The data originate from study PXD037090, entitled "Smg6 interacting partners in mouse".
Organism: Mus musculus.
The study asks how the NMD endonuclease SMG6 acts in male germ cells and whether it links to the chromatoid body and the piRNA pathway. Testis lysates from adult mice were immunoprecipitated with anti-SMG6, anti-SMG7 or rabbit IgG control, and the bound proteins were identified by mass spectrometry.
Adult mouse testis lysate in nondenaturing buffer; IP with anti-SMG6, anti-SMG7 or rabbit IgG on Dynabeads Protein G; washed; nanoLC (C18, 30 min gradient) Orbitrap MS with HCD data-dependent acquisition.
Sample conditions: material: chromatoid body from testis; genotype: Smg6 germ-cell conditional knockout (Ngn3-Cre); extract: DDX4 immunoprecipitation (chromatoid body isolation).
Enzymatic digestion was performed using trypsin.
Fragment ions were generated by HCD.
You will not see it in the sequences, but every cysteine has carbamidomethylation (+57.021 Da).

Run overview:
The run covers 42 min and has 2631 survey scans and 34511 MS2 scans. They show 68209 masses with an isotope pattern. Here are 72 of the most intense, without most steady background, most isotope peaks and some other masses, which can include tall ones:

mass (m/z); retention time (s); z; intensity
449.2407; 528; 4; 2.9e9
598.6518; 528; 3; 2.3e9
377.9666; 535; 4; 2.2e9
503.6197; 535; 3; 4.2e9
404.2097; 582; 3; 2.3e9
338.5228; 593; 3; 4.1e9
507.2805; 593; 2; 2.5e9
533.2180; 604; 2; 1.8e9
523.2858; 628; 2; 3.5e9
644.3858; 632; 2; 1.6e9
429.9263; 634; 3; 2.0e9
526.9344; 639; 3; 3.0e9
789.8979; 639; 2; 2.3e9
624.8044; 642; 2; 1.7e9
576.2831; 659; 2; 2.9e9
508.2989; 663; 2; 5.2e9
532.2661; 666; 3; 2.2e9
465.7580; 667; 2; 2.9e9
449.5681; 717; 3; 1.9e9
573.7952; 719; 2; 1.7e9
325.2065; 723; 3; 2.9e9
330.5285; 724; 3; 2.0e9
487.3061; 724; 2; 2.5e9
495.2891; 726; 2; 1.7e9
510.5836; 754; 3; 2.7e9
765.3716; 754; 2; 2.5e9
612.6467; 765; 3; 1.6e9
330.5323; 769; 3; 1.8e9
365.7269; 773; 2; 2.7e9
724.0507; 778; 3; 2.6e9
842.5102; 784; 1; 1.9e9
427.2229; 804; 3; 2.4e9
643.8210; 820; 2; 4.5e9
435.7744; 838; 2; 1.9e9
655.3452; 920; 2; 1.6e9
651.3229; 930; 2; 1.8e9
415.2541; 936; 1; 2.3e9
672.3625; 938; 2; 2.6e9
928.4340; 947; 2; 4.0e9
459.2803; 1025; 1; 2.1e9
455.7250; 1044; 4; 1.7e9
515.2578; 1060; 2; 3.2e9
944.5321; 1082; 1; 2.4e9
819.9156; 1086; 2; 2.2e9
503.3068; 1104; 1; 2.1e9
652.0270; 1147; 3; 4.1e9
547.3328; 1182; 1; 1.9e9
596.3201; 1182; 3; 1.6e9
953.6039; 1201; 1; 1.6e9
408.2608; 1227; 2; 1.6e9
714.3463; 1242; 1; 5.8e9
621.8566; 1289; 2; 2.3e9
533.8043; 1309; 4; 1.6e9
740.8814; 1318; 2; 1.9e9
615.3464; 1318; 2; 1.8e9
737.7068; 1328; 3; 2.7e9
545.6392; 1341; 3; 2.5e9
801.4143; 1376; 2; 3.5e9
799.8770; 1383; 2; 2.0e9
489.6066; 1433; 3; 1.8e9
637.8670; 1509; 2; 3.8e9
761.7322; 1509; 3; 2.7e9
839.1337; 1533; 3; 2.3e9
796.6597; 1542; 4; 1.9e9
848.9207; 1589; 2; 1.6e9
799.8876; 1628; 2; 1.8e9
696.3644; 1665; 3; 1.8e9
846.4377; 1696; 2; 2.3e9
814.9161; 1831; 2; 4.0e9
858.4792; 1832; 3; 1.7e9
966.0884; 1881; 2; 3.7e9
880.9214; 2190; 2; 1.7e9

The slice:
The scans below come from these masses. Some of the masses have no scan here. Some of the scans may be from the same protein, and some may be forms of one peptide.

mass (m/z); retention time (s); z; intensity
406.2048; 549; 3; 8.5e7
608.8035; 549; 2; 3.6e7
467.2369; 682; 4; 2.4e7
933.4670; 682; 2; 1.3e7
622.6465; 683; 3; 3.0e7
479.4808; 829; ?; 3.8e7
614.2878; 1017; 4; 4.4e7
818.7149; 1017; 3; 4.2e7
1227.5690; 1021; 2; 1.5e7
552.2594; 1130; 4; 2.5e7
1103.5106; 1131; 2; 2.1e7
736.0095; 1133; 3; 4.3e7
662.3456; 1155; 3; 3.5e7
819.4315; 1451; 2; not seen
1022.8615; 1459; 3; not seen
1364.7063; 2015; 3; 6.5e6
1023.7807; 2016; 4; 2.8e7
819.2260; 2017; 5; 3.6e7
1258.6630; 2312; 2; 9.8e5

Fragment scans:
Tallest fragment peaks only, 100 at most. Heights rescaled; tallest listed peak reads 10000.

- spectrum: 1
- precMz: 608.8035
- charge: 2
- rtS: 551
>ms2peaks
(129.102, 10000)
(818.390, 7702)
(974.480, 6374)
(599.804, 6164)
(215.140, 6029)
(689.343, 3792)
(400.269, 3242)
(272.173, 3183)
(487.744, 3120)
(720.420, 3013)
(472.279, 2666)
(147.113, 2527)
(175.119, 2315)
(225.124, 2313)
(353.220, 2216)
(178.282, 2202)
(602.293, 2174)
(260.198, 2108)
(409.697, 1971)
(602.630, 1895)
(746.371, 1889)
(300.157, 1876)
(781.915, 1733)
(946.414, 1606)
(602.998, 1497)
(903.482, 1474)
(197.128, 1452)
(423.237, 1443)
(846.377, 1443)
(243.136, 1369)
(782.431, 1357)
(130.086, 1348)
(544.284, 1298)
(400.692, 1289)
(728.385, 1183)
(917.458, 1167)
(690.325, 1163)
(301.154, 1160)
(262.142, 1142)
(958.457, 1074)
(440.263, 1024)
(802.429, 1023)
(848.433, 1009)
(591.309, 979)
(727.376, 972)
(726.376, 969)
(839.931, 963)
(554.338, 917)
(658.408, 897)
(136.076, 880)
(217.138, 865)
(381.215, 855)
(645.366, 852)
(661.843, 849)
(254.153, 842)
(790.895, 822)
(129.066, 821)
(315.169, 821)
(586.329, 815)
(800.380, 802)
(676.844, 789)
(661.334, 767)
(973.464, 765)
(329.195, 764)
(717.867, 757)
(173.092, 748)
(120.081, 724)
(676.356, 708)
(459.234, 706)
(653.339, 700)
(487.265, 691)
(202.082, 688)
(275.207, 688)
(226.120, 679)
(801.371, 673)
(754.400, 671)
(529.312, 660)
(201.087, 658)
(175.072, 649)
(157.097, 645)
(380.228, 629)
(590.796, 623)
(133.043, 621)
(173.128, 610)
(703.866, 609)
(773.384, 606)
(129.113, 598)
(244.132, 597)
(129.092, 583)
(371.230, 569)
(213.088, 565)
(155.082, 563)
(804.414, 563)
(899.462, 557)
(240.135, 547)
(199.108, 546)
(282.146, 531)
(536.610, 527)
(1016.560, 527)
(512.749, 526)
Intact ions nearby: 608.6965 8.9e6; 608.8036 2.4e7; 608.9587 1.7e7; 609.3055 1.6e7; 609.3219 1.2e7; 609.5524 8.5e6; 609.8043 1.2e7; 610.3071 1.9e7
Peptide: ELGVECEPRK
Confidence in the match: 99%
Also possible: -
Explained peaks:
ion	m/z
y1	147.11
y3	400.27
y4	529.31
y5	689.34
y6	818.39
y6^2+	409.70
y7	917.46
y7^2+	459.23
y8	974.48
y8^2+	487.74
y9^2+	544.28
b2	243.14
b3	300.16
y1-H2O	129.10
y1-NH3	130.09
y6-H2O	800.38
y6-H2O^2+	400.69
b2-H2O	225.12
b3-H2O	282.15
b4-H2O	381.22
a2	215.14
parent-H2O^2+	599.80
immonium R	129.11
immonium C(cam)	133.04

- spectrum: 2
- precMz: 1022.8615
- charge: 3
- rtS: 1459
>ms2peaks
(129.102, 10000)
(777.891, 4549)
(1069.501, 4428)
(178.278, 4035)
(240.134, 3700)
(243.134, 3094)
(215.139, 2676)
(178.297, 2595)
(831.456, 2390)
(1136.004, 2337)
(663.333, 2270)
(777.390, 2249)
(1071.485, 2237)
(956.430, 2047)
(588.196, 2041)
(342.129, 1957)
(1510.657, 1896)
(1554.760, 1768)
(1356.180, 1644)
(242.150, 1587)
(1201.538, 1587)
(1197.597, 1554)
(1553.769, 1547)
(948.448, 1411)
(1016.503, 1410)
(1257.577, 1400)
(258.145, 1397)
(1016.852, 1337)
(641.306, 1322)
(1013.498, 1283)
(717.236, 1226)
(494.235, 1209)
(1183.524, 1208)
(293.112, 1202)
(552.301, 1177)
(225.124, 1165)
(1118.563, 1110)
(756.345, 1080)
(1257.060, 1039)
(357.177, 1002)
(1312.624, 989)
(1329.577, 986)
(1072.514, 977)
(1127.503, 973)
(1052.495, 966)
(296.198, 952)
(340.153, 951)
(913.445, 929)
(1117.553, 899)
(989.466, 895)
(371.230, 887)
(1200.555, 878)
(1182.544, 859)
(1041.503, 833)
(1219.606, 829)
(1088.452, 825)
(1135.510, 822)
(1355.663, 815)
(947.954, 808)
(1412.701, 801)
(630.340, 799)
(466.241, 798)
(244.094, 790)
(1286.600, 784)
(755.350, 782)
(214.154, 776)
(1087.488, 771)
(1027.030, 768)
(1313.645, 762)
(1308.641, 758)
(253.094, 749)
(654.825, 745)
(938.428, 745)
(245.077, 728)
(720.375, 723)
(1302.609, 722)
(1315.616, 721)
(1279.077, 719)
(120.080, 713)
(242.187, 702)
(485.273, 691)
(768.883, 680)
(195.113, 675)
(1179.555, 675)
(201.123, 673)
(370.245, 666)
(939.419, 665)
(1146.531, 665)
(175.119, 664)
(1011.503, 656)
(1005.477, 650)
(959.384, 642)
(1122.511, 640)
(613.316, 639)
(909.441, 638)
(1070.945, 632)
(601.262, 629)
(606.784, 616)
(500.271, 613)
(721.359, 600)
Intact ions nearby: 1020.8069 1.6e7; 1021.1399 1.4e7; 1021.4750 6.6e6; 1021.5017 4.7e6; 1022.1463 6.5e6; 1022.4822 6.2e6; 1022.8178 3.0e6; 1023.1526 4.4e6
Peptide: ELLESLPGPCTPQRLLNWMLALACQR
Confidence in the match: 60%
Also possible: -
Explained peaks:
ion	m/z
y1	175.12
y7	831.46
y23^2+	1356.18
b2	243.13
b11	1197.60
b19^2+	1118.56
b2-H2O	225.12
b11-H2O	1179.56
a2	215.14
parent-H2O^3+	1016.85

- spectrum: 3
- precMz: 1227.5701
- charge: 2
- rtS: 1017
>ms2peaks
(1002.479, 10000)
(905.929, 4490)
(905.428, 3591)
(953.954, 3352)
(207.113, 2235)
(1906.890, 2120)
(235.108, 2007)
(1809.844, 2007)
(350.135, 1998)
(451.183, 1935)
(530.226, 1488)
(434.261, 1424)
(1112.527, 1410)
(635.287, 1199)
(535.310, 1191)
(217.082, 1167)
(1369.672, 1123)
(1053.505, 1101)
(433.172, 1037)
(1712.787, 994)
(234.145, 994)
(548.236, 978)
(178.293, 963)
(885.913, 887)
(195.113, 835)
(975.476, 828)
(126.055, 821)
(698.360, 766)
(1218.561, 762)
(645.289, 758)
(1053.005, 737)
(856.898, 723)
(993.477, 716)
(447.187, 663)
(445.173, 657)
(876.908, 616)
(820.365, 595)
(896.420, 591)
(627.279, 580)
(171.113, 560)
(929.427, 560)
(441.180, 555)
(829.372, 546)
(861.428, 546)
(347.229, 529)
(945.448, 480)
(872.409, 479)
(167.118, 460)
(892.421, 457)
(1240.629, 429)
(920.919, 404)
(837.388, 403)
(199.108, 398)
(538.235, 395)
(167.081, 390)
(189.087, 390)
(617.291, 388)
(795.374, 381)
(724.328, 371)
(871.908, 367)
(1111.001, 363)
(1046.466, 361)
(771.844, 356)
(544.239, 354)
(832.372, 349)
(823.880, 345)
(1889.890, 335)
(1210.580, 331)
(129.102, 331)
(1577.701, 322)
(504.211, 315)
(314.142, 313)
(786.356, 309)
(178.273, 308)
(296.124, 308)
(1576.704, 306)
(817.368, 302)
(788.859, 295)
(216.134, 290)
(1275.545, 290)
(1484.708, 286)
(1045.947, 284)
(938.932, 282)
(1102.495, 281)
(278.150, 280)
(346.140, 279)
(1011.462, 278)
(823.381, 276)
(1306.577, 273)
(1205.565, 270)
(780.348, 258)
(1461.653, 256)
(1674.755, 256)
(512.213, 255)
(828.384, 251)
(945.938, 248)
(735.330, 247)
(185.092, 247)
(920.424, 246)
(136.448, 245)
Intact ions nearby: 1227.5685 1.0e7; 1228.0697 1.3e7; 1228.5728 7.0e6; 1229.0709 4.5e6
Peptide: SFDTPPPPMDEKHNYYTSISK
Confidence in the match: 99%
Also possible: -
Explained peaks:
ion	m/z
y2	234.15
y3	347.23
y4	434.26
y5	535.31
y7	861.43
y8	975.48
y9	1112.53
y10	1240.63
y11	1369.67
y12	1484.71
y14	1712.79
y14^2+	856.90
y15	1809.84
y15^2+	905.43
y16	1906.89
y16^2+	953.95
y17^2+	1002.48
y18^2+	1053.01
b2	235.11
b3	350.14
b4	451.18
b5	548.24
b6	645.29
b19^2+	1111.00
y1-H2O	129.10
y2-H2O	216.13
y15-H2O^2+	896.42
y16-NH3	1889.89
y16-NH3^2+	945.45
y17-H2O^2+	993.48
b4-H2O	433.17
b5-H2O	530.23
b6-H2O	627.28
b7-H2O	724.33
b13-H2O	1461.65
b18-NH3^2+	1045.95
b19-NH3^2+	1102.50
a2	207.11
a6	617.29
parent-H2O^2+	1218.56
internal PP-CO	167.12
internal TP-CO	171.11
internal TS	189.09
internal PP	195.11
internal TP	199.11
internal DT	217.08
internal NYY	441.18
internal MDEK	504.21
internal PPPMD	538.24
internal PPPPMD	635.29
y15^2+ iso1	905.93
y18^2+ iso1	1053.51

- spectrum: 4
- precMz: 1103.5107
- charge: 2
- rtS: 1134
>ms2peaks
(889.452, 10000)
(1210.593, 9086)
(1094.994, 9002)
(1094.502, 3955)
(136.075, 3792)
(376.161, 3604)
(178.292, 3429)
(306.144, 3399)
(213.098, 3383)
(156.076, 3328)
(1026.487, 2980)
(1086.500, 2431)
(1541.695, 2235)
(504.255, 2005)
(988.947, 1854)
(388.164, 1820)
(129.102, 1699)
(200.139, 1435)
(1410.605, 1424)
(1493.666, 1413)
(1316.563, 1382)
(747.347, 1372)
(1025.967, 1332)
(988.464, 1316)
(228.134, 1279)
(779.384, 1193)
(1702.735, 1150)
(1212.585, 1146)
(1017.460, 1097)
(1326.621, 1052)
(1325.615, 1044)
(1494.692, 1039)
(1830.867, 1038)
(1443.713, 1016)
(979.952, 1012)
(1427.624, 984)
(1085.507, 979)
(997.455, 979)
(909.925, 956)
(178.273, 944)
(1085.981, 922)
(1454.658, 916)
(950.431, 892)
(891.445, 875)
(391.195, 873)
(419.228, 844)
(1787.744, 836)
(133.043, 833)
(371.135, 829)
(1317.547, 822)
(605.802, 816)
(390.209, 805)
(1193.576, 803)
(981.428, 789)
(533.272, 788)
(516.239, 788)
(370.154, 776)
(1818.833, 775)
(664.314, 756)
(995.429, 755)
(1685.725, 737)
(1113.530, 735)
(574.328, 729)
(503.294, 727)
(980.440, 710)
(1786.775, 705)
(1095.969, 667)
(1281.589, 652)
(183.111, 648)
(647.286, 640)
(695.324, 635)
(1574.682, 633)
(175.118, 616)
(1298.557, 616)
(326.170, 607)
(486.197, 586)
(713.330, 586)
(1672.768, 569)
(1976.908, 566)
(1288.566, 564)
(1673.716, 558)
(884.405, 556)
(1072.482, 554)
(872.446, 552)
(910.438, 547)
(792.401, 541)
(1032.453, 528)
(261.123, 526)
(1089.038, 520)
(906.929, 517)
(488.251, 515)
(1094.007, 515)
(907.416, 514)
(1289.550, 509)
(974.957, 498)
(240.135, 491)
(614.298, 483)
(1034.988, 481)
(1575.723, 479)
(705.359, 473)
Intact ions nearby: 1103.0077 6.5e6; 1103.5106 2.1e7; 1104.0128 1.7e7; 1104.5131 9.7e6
Peptide: QVCPLDNREWEFQKYGH
Confidence in the match: 99%
Also possible: -
Explained peaks:
ion	m/z
y1	156.08
y2	213.10
y3	376.16
y4	504.26
y6	779.38
y8	1094.50
y11	1493.67
y11^2+	747.35
y14	1818.83
y14^2+	909.93
b2	228.13
b3	388.16
b6	713.33
b11	1427.62
b12	1574.68
b13	1702.74
b14	1830.87
b15^2+	997.46
b16^2+	1025.97
y15-NH3^2+	981.43
b3-H2O	370.15
b3-NH3	371.14
b6-H2O	695.32
b10-NH3	1281.59
b11-NH3	1410.61
b13-NH3	1685.73
b14-H2O^2+	906.93
b14-NH3^2+	907.42
b15-NH3	1976.91
b15-H2O^2+	988.46
b15-NH3^2+	988.95
b16-NH3^2+	1017.46
a2	200.14
parent-NH3^2+	1094.99
internal PLD	326.17
internal CPLD	486.20
immonium C(cam)	133.04
immonium Y	136.08
Likely interfering peptide: AAYLNMSEDPSHPSMALNTR, 2+, precursor 1103.01. Ions: y1 175.12, b3 306.14, y3 390.21, b4 419.23, y4 503.29, b5 533.27, y5 574.33, b6 664.31, y7 792.40, y8 889.45, y11 1210.59, y12 1325.62, y13 1454.66, y14 1541.70, y16 1786.78

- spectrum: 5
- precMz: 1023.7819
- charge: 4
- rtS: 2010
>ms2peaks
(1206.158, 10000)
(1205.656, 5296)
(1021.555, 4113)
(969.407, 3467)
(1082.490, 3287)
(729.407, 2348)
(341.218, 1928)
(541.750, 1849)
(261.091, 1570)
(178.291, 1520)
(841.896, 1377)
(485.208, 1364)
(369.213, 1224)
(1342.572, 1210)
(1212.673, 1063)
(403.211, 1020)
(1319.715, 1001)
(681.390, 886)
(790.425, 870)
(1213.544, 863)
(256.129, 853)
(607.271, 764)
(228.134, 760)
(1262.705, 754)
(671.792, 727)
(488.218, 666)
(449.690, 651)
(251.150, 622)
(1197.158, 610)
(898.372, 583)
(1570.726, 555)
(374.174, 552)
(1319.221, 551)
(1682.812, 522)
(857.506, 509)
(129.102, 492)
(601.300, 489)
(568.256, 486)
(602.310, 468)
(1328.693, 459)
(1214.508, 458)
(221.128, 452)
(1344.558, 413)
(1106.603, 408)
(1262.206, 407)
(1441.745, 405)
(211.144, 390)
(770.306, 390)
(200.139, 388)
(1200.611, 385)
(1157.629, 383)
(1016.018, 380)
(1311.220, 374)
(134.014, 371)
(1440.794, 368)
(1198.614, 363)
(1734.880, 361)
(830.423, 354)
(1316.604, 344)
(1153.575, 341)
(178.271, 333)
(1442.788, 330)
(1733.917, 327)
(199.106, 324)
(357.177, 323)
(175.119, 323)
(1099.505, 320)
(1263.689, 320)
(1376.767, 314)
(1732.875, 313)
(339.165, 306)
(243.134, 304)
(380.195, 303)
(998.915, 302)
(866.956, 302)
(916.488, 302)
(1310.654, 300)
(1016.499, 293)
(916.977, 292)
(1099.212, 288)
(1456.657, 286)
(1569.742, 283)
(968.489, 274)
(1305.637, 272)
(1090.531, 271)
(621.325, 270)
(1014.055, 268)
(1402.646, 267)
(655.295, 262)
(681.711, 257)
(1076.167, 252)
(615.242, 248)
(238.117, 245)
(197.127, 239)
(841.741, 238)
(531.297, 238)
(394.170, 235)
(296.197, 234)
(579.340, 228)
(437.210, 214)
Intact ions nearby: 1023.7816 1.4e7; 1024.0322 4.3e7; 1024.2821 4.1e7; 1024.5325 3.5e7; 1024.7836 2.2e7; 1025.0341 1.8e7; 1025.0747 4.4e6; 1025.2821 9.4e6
Peptide: HLEGMSDQAIMELNLPTGIPIVYELDQNLKPTKPMR
Confidence in the match: 99%
Also possible: -
Explained peaks:
ion	m/z
y1	175.12
y3	403.21
y6	729.41
y7	857.51
y10	1212.67
y12	1440.79
y14^2+	866.96
y15^2+	916.49
y17^2+	1021.56
y19^2+	1106.60
y21^2+	1205.66
y22^2+	1262.21
y23^2+	1319.22
b2	251.15
b3	380.20
b4	437.21
b5	568.26
b6	655.30
b7	770.31
b8	898.37
b8^2+	449.69
b9	969.41
b9^2+	485.21
b10	1082.49
b10^2+	541.75
b11	1213.54
b11^2+	607.27
b12	1342.57
b12^2+	671.79
b15^2+	841.90
y21-NH3^2+	1197.16
internal PT	199.11
internal LN-CO	200.14
internal LP	211.14
internal LN	228.13
internal PTG-H2O	238.12
internal LE	243.13
internal PTG	256.13
internal ME	261.09
internal ELN-H2O	339.17
internal LNL	341.22
internal ELN	357.18
internal LPTG	369.21
internal IME	374.17
internal MELN	488.22
y21^2+ iso1	1206.16
y22^2+ iso1	1262.71
y23^2+ iso1	1319.72

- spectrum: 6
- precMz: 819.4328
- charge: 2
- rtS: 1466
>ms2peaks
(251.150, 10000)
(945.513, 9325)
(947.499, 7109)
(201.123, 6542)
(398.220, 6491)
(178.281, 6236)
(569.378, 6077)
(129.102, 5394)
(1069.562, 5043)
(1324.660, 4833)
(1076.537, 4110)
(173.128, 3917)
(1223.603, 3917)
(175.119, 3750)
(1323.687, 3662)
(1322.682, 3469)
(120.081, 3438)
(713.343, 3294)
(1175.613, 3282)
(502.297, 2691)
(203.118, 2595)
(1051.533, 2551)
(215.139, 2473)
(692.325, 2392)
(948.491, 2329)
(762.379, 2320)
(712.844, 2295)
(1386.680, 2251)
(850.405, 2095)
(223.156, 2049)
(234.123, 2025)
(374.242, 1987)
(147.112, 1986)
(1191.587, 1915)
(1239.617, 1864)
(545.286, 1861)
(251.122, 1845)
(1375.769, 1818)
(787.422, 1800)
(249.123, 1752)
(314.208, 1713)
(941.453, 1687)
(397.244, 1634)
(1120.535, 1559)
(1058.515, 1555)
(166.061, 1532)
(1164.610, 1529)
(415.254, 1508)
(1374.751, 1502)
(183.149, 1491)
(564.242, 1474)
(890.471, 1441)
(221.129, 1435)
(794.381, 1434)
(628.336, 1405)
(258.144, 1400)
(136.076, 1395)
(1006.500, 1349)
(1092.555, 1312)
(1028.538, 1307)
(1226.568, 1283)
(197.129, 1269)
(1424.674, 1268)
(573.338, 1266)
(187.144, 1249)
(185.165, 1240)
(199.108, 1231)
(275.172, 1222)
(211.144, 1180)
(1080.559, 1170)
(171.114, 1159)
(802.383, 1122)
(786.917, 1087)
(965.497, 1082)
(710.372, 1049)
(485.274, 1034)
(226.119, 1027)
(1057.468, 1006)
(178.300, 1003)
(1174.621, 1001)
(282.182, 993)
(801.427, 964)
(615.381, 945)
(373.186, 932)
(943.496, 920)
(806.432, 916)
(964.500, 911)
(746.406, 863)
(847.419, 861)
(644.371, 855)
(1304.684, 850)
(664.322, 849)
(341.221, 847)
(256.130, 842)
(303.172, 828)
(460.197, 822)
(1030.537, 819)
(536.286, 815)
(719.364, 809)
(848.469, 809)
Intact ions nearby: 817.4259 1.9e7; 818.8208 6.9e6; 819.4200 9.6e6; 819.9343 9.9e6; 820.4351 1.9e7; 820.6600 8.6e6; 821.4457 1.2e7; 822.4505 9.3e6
Peptide: SLITFEGGSMIQVQK
Confidence in the match: 99%
Also possible: -
Explained peaks:
ion	m/z
y1	147.11
y2	275.17
y3	374.24
y4	502.30
y5	615.38
y8	890.47
y9	947.50
y10	1076.54
y11	1223.60
y12	1324.66
y13^2+	719.36
b2	201.12
b3	314.21
b4	415.25
y1-H2O	129.10
y2-NH3	258.14
y4-NH3	485.27
y10-H2O	1058.52
y13-H2O^2+	710.37
b4-H2O	397.24
a2	173.13
internal MIQ	373.19
immonium F	120.08

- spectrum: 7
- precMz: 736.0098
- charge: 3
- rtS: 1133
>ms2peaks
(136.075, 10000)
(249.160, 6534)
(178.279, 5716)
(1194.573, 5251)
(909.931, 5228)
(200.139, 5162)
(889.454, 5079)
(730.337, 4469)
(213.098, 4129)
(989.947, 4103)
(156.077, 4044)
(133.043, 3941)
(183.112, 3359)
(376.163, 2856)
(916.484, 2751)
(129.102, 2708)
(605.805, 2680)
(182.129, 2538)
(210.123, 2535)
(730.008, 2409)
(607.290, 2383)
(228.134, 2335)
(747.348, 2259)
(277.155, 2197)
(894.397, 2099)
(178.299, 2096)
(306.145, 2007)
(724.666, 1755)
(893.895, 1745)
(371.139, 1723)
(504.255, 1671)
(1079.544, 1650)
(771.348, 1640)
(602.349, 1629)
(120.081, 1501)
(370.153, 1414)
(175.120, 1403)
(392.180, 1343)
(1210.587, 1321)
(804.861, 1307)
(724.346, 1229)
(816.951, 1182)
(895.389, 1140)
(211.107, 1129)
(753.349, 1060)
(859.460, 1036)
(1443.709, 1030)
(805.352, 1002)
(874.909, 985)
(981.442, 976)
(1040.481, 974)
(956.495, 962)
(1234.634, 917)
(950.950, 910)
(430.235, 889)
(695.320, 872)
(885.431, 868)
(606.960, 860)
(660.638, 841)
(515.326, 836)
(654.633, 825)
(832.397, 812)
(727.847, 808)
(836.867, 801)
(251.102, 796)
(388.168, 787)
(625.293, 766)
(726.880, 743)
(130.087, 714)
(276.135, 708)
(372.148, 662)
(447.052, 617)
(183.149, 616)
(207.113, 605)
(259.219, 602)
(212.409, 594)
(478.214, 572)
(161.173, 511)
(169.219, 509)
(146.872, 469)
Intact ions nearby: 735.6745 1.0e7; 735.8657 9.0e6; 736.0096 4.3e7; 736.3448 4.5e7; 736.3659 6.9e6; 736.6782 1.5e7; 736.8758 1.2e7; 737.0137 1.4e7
The same neutral mass as scan 4, at another charge and at about the same time. Recurring here: that scan's b2, b3, y1, y2, y3, y4, y11^2+ and y14^2+.
Peptide: QVCPLDNREWEFQKYGH
Confidence in the match: 99%
Also possible: -
Explained peaks:
ion	m/z
y1	156.08
y2	213.10
y3	376.16
y4	504.26
y11^2+	747.35
y12^2+	804.86
y14^2+	909.93
y14^3+	606.96
y15^2+	989.95
b2	228.13
b3	388.17
y15-NH3^2+	981.44
b2-H2O	210.12
b2-NH3	211.11
b3-H2O	370.15
b3-NH3	371.14
b6-H2O	695.32
a2	200.14
parent-H2O^3+	730.01
parent-NH3^3+	730.34
immonium F	120.08
immonium C(cam)	133.04
immonium Y	136.08
Likely interfering peptide: YIDYGNTEILNR, 2+, precursor 735.87. Ions: y1 175.12, b2 277.16, b3 392.18, y4 515.33, y7 859.46, y8 916.48, y9 1079.54, y10 1194.57

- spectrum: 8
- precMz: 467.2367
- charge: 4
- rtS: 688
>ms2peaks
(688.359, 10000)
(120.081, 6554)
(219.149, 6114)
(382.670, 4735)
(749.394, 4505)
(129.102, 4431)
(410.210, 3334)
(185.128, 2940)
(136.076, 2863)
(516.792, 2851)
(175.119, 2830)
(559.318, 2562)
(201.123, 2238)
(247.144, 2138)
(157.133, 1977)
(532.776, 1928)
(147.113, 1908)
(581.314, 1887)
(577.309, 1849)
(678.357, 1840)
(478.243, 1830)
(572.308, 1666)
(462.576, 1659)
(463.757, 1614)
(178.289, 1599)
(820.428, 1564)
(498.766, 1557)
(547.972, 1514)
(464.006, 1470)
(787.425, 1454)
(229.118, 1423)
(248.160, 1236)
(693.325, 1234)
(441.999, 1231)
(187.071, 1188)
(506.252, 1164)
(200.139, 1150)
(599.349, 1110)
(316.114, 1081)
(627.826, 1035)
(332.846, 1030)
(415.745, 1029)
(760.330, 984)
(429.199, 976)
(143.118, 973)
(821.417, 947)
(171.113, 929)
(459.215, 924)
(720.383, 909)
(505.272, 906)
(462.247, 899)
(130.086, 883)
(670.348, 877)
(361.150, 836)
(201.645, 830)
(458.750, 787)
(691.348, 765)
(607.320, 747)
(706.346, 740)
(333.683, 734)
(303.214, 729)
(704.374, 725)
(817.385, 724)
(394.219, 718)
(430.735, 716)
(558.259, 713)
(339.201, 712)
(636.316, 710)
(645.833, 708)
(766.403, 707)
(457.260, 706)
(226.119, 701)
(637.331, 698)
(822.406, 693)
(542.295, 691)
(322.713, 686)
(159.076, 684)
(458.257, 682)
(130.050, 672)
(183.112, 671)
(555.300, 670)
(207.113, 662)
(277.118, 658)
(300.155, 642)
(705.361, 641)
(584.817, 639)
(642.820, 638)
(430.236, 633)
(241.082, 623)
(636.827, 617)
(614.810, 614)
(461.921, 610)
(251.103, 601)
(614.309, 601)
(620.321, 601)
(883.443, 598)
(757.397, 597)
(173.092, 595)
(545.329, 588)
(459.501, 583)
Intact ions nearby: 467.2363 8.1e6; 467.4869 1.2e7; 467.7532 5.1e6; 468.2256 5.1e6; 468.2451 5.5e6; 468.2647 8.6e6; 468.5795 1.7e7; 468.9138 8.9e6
Peptide: LGEEFEETTADNRKVK
Confidence in the match: 99%
Also possible: -
Explained peaks:
ion	m/z
y1	147.11
y5^2+	322.71
y7^2+	415.75
y9^2+	516.79
y10^2+	581.31
y11^2+	645.83
b2	171.11
b3	300.16
b4	429.20
y1-H2O	129.10
y1-NH3	130.09
y8-H2O^2+	457.26
y10-H2O^2+	572.31
y11-H2O^2+	636.83
b5-H2O	558.26
a2	143.12
immonium F	120.08
y11-H2O^2+ iso1	637.33

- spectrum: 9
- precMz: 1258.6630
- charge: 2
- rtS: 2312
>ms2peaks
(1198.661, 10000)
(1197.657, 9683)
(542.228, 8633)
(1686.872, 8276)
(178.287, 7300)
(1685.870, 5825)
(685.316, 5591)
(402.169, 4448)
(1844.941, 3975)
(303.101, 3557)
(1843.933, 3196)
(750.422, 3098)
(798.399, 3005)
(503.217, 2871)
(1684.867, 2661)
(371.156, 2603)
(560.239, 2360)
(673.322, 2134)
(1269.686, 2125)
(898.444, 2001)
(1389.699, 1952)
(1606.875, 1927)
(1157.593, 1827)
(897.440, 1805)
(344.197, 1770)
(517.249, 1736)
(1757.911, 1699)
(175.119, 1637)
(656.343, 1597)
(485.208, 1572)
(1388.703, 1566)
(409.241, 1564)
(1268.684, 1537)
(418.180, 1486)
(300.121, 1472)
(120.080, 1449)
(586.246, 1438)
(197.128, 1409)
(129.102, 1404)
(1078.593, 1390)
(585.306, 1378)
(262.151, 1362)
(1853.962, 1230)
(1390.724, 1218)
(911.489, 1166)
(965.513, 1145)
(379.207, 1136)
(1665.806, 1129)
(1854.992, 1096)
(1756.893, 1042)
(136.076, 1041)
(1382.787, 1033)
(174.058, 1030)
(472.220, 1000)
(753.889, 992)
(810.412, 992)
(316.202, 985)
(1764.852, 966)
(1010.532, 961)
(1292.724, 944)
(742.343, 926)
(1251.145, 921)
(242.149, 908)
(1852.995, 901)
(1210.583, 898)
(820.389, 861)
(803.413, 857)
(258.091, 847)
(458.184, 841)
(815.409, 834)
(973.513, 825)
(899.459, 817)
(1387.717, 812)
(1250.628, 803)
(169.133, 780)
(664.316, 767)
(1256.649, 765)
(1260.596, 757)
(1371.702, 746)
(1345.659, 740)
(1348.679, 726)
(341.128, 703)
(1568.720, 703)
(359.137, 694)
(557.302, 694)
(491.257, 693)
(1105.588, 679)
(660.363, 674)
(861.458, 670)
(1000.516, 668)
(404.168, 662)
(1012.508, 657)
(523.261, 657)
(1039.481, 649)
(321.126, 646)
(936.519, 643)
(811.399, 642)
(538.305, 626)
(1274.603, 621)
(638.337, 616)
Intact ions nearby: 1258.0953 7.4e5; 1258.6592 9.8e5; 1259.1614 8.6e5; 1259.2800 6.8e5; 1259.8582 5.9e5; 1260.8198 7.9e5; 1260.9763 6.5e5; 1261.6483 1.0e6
Peptide: [+42.0106]-MFPVFPCTLLAPPFPVLGLDSR
Confidence in the match: 90%
Also possible: -
Explained peaks:
ion	m/z
y1	175.12
y2	262.15
y6	660.36
y11	1197.66
y12	1268.68
y17	1853.00
b1	174.06
b2	321.13
b3	418.18
b4	517.25
b5	664.32
immonium F	120.08
y11 iso1	1198.66
y12 iso1	1269.69

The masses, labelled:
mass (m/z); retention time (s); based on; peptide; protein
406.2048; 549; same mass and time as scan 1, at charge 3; ELGVECEPRK; Fabp9
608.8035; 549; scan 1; ELGVECEPRK; Fabp9
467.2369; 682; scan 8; LGEEFEETTADNRKVK; Fabp9
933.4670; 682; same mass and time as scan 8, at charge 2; LGEEFEETTADNRKVK; Fabp9
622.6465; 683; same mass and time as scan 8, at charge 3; LGEEFEETTADNRKVK; Fabp9
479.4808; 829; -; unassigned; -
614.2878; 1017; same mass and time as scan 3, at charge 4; SFDTPPPPMDEKHNYYTSISK; Pgam2
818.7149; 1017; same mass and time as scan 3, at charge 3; SFDTPPPPMDEKHNYYTSISK; Pgam2
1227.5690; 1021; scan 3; SFDTPPPPMDEKHNYYTSISK; Pgam2
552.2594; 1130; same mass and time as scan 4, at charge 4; QVCPLDNREWEFQKYGH; Rbx1
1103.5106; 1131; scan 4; QVCPLDNREWEFQKYGH; Rbx1
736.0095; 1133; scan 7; QVCPLDNREWEFQKYGH; Rbx1
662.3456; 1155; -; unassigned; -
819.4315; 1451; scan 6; SLITFEGGSMIQVQK; Fabp9
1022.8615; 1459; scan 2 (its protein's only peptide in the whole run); ELLESLPGPCTPQRLLNWMLALACQR (uncertain); Lrrk1, if the peptide is right (rests on one peptide)
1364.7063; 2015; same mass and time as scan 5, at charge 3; HLEGMSDQAIMELNLPTGIPIVYELDQNLKPTKPMR; Pgam2
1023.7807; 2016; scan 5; HLEGMSDQAIMELNLPTGIPIVYELDQNLKPTKPMR; Pgam2
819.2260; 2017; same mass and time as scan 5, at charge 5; HLEGMSDQAIMELNLPTGIPIVYELDQNLKPTKPMR; Pgam2
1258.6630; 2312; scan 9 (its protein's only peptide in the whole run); [+42.0106]-MFPVFPCTLLAPPFPVLGLDSR; Maz (rests on one peptide)

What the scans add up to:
- Scans 1, 6 and 8: 3 peptides of Fatty acid-binding protein 9 (Fabp9, O08716). These scans cover residues 23-32 and 67-97 of its 132 residues.
- Scans 3 and 5: 2 peptides of Phosphoglycerate mutase 2 (Pgam2, O70250). These scans cover residues 118-138 and 196-231 of its 253 residues.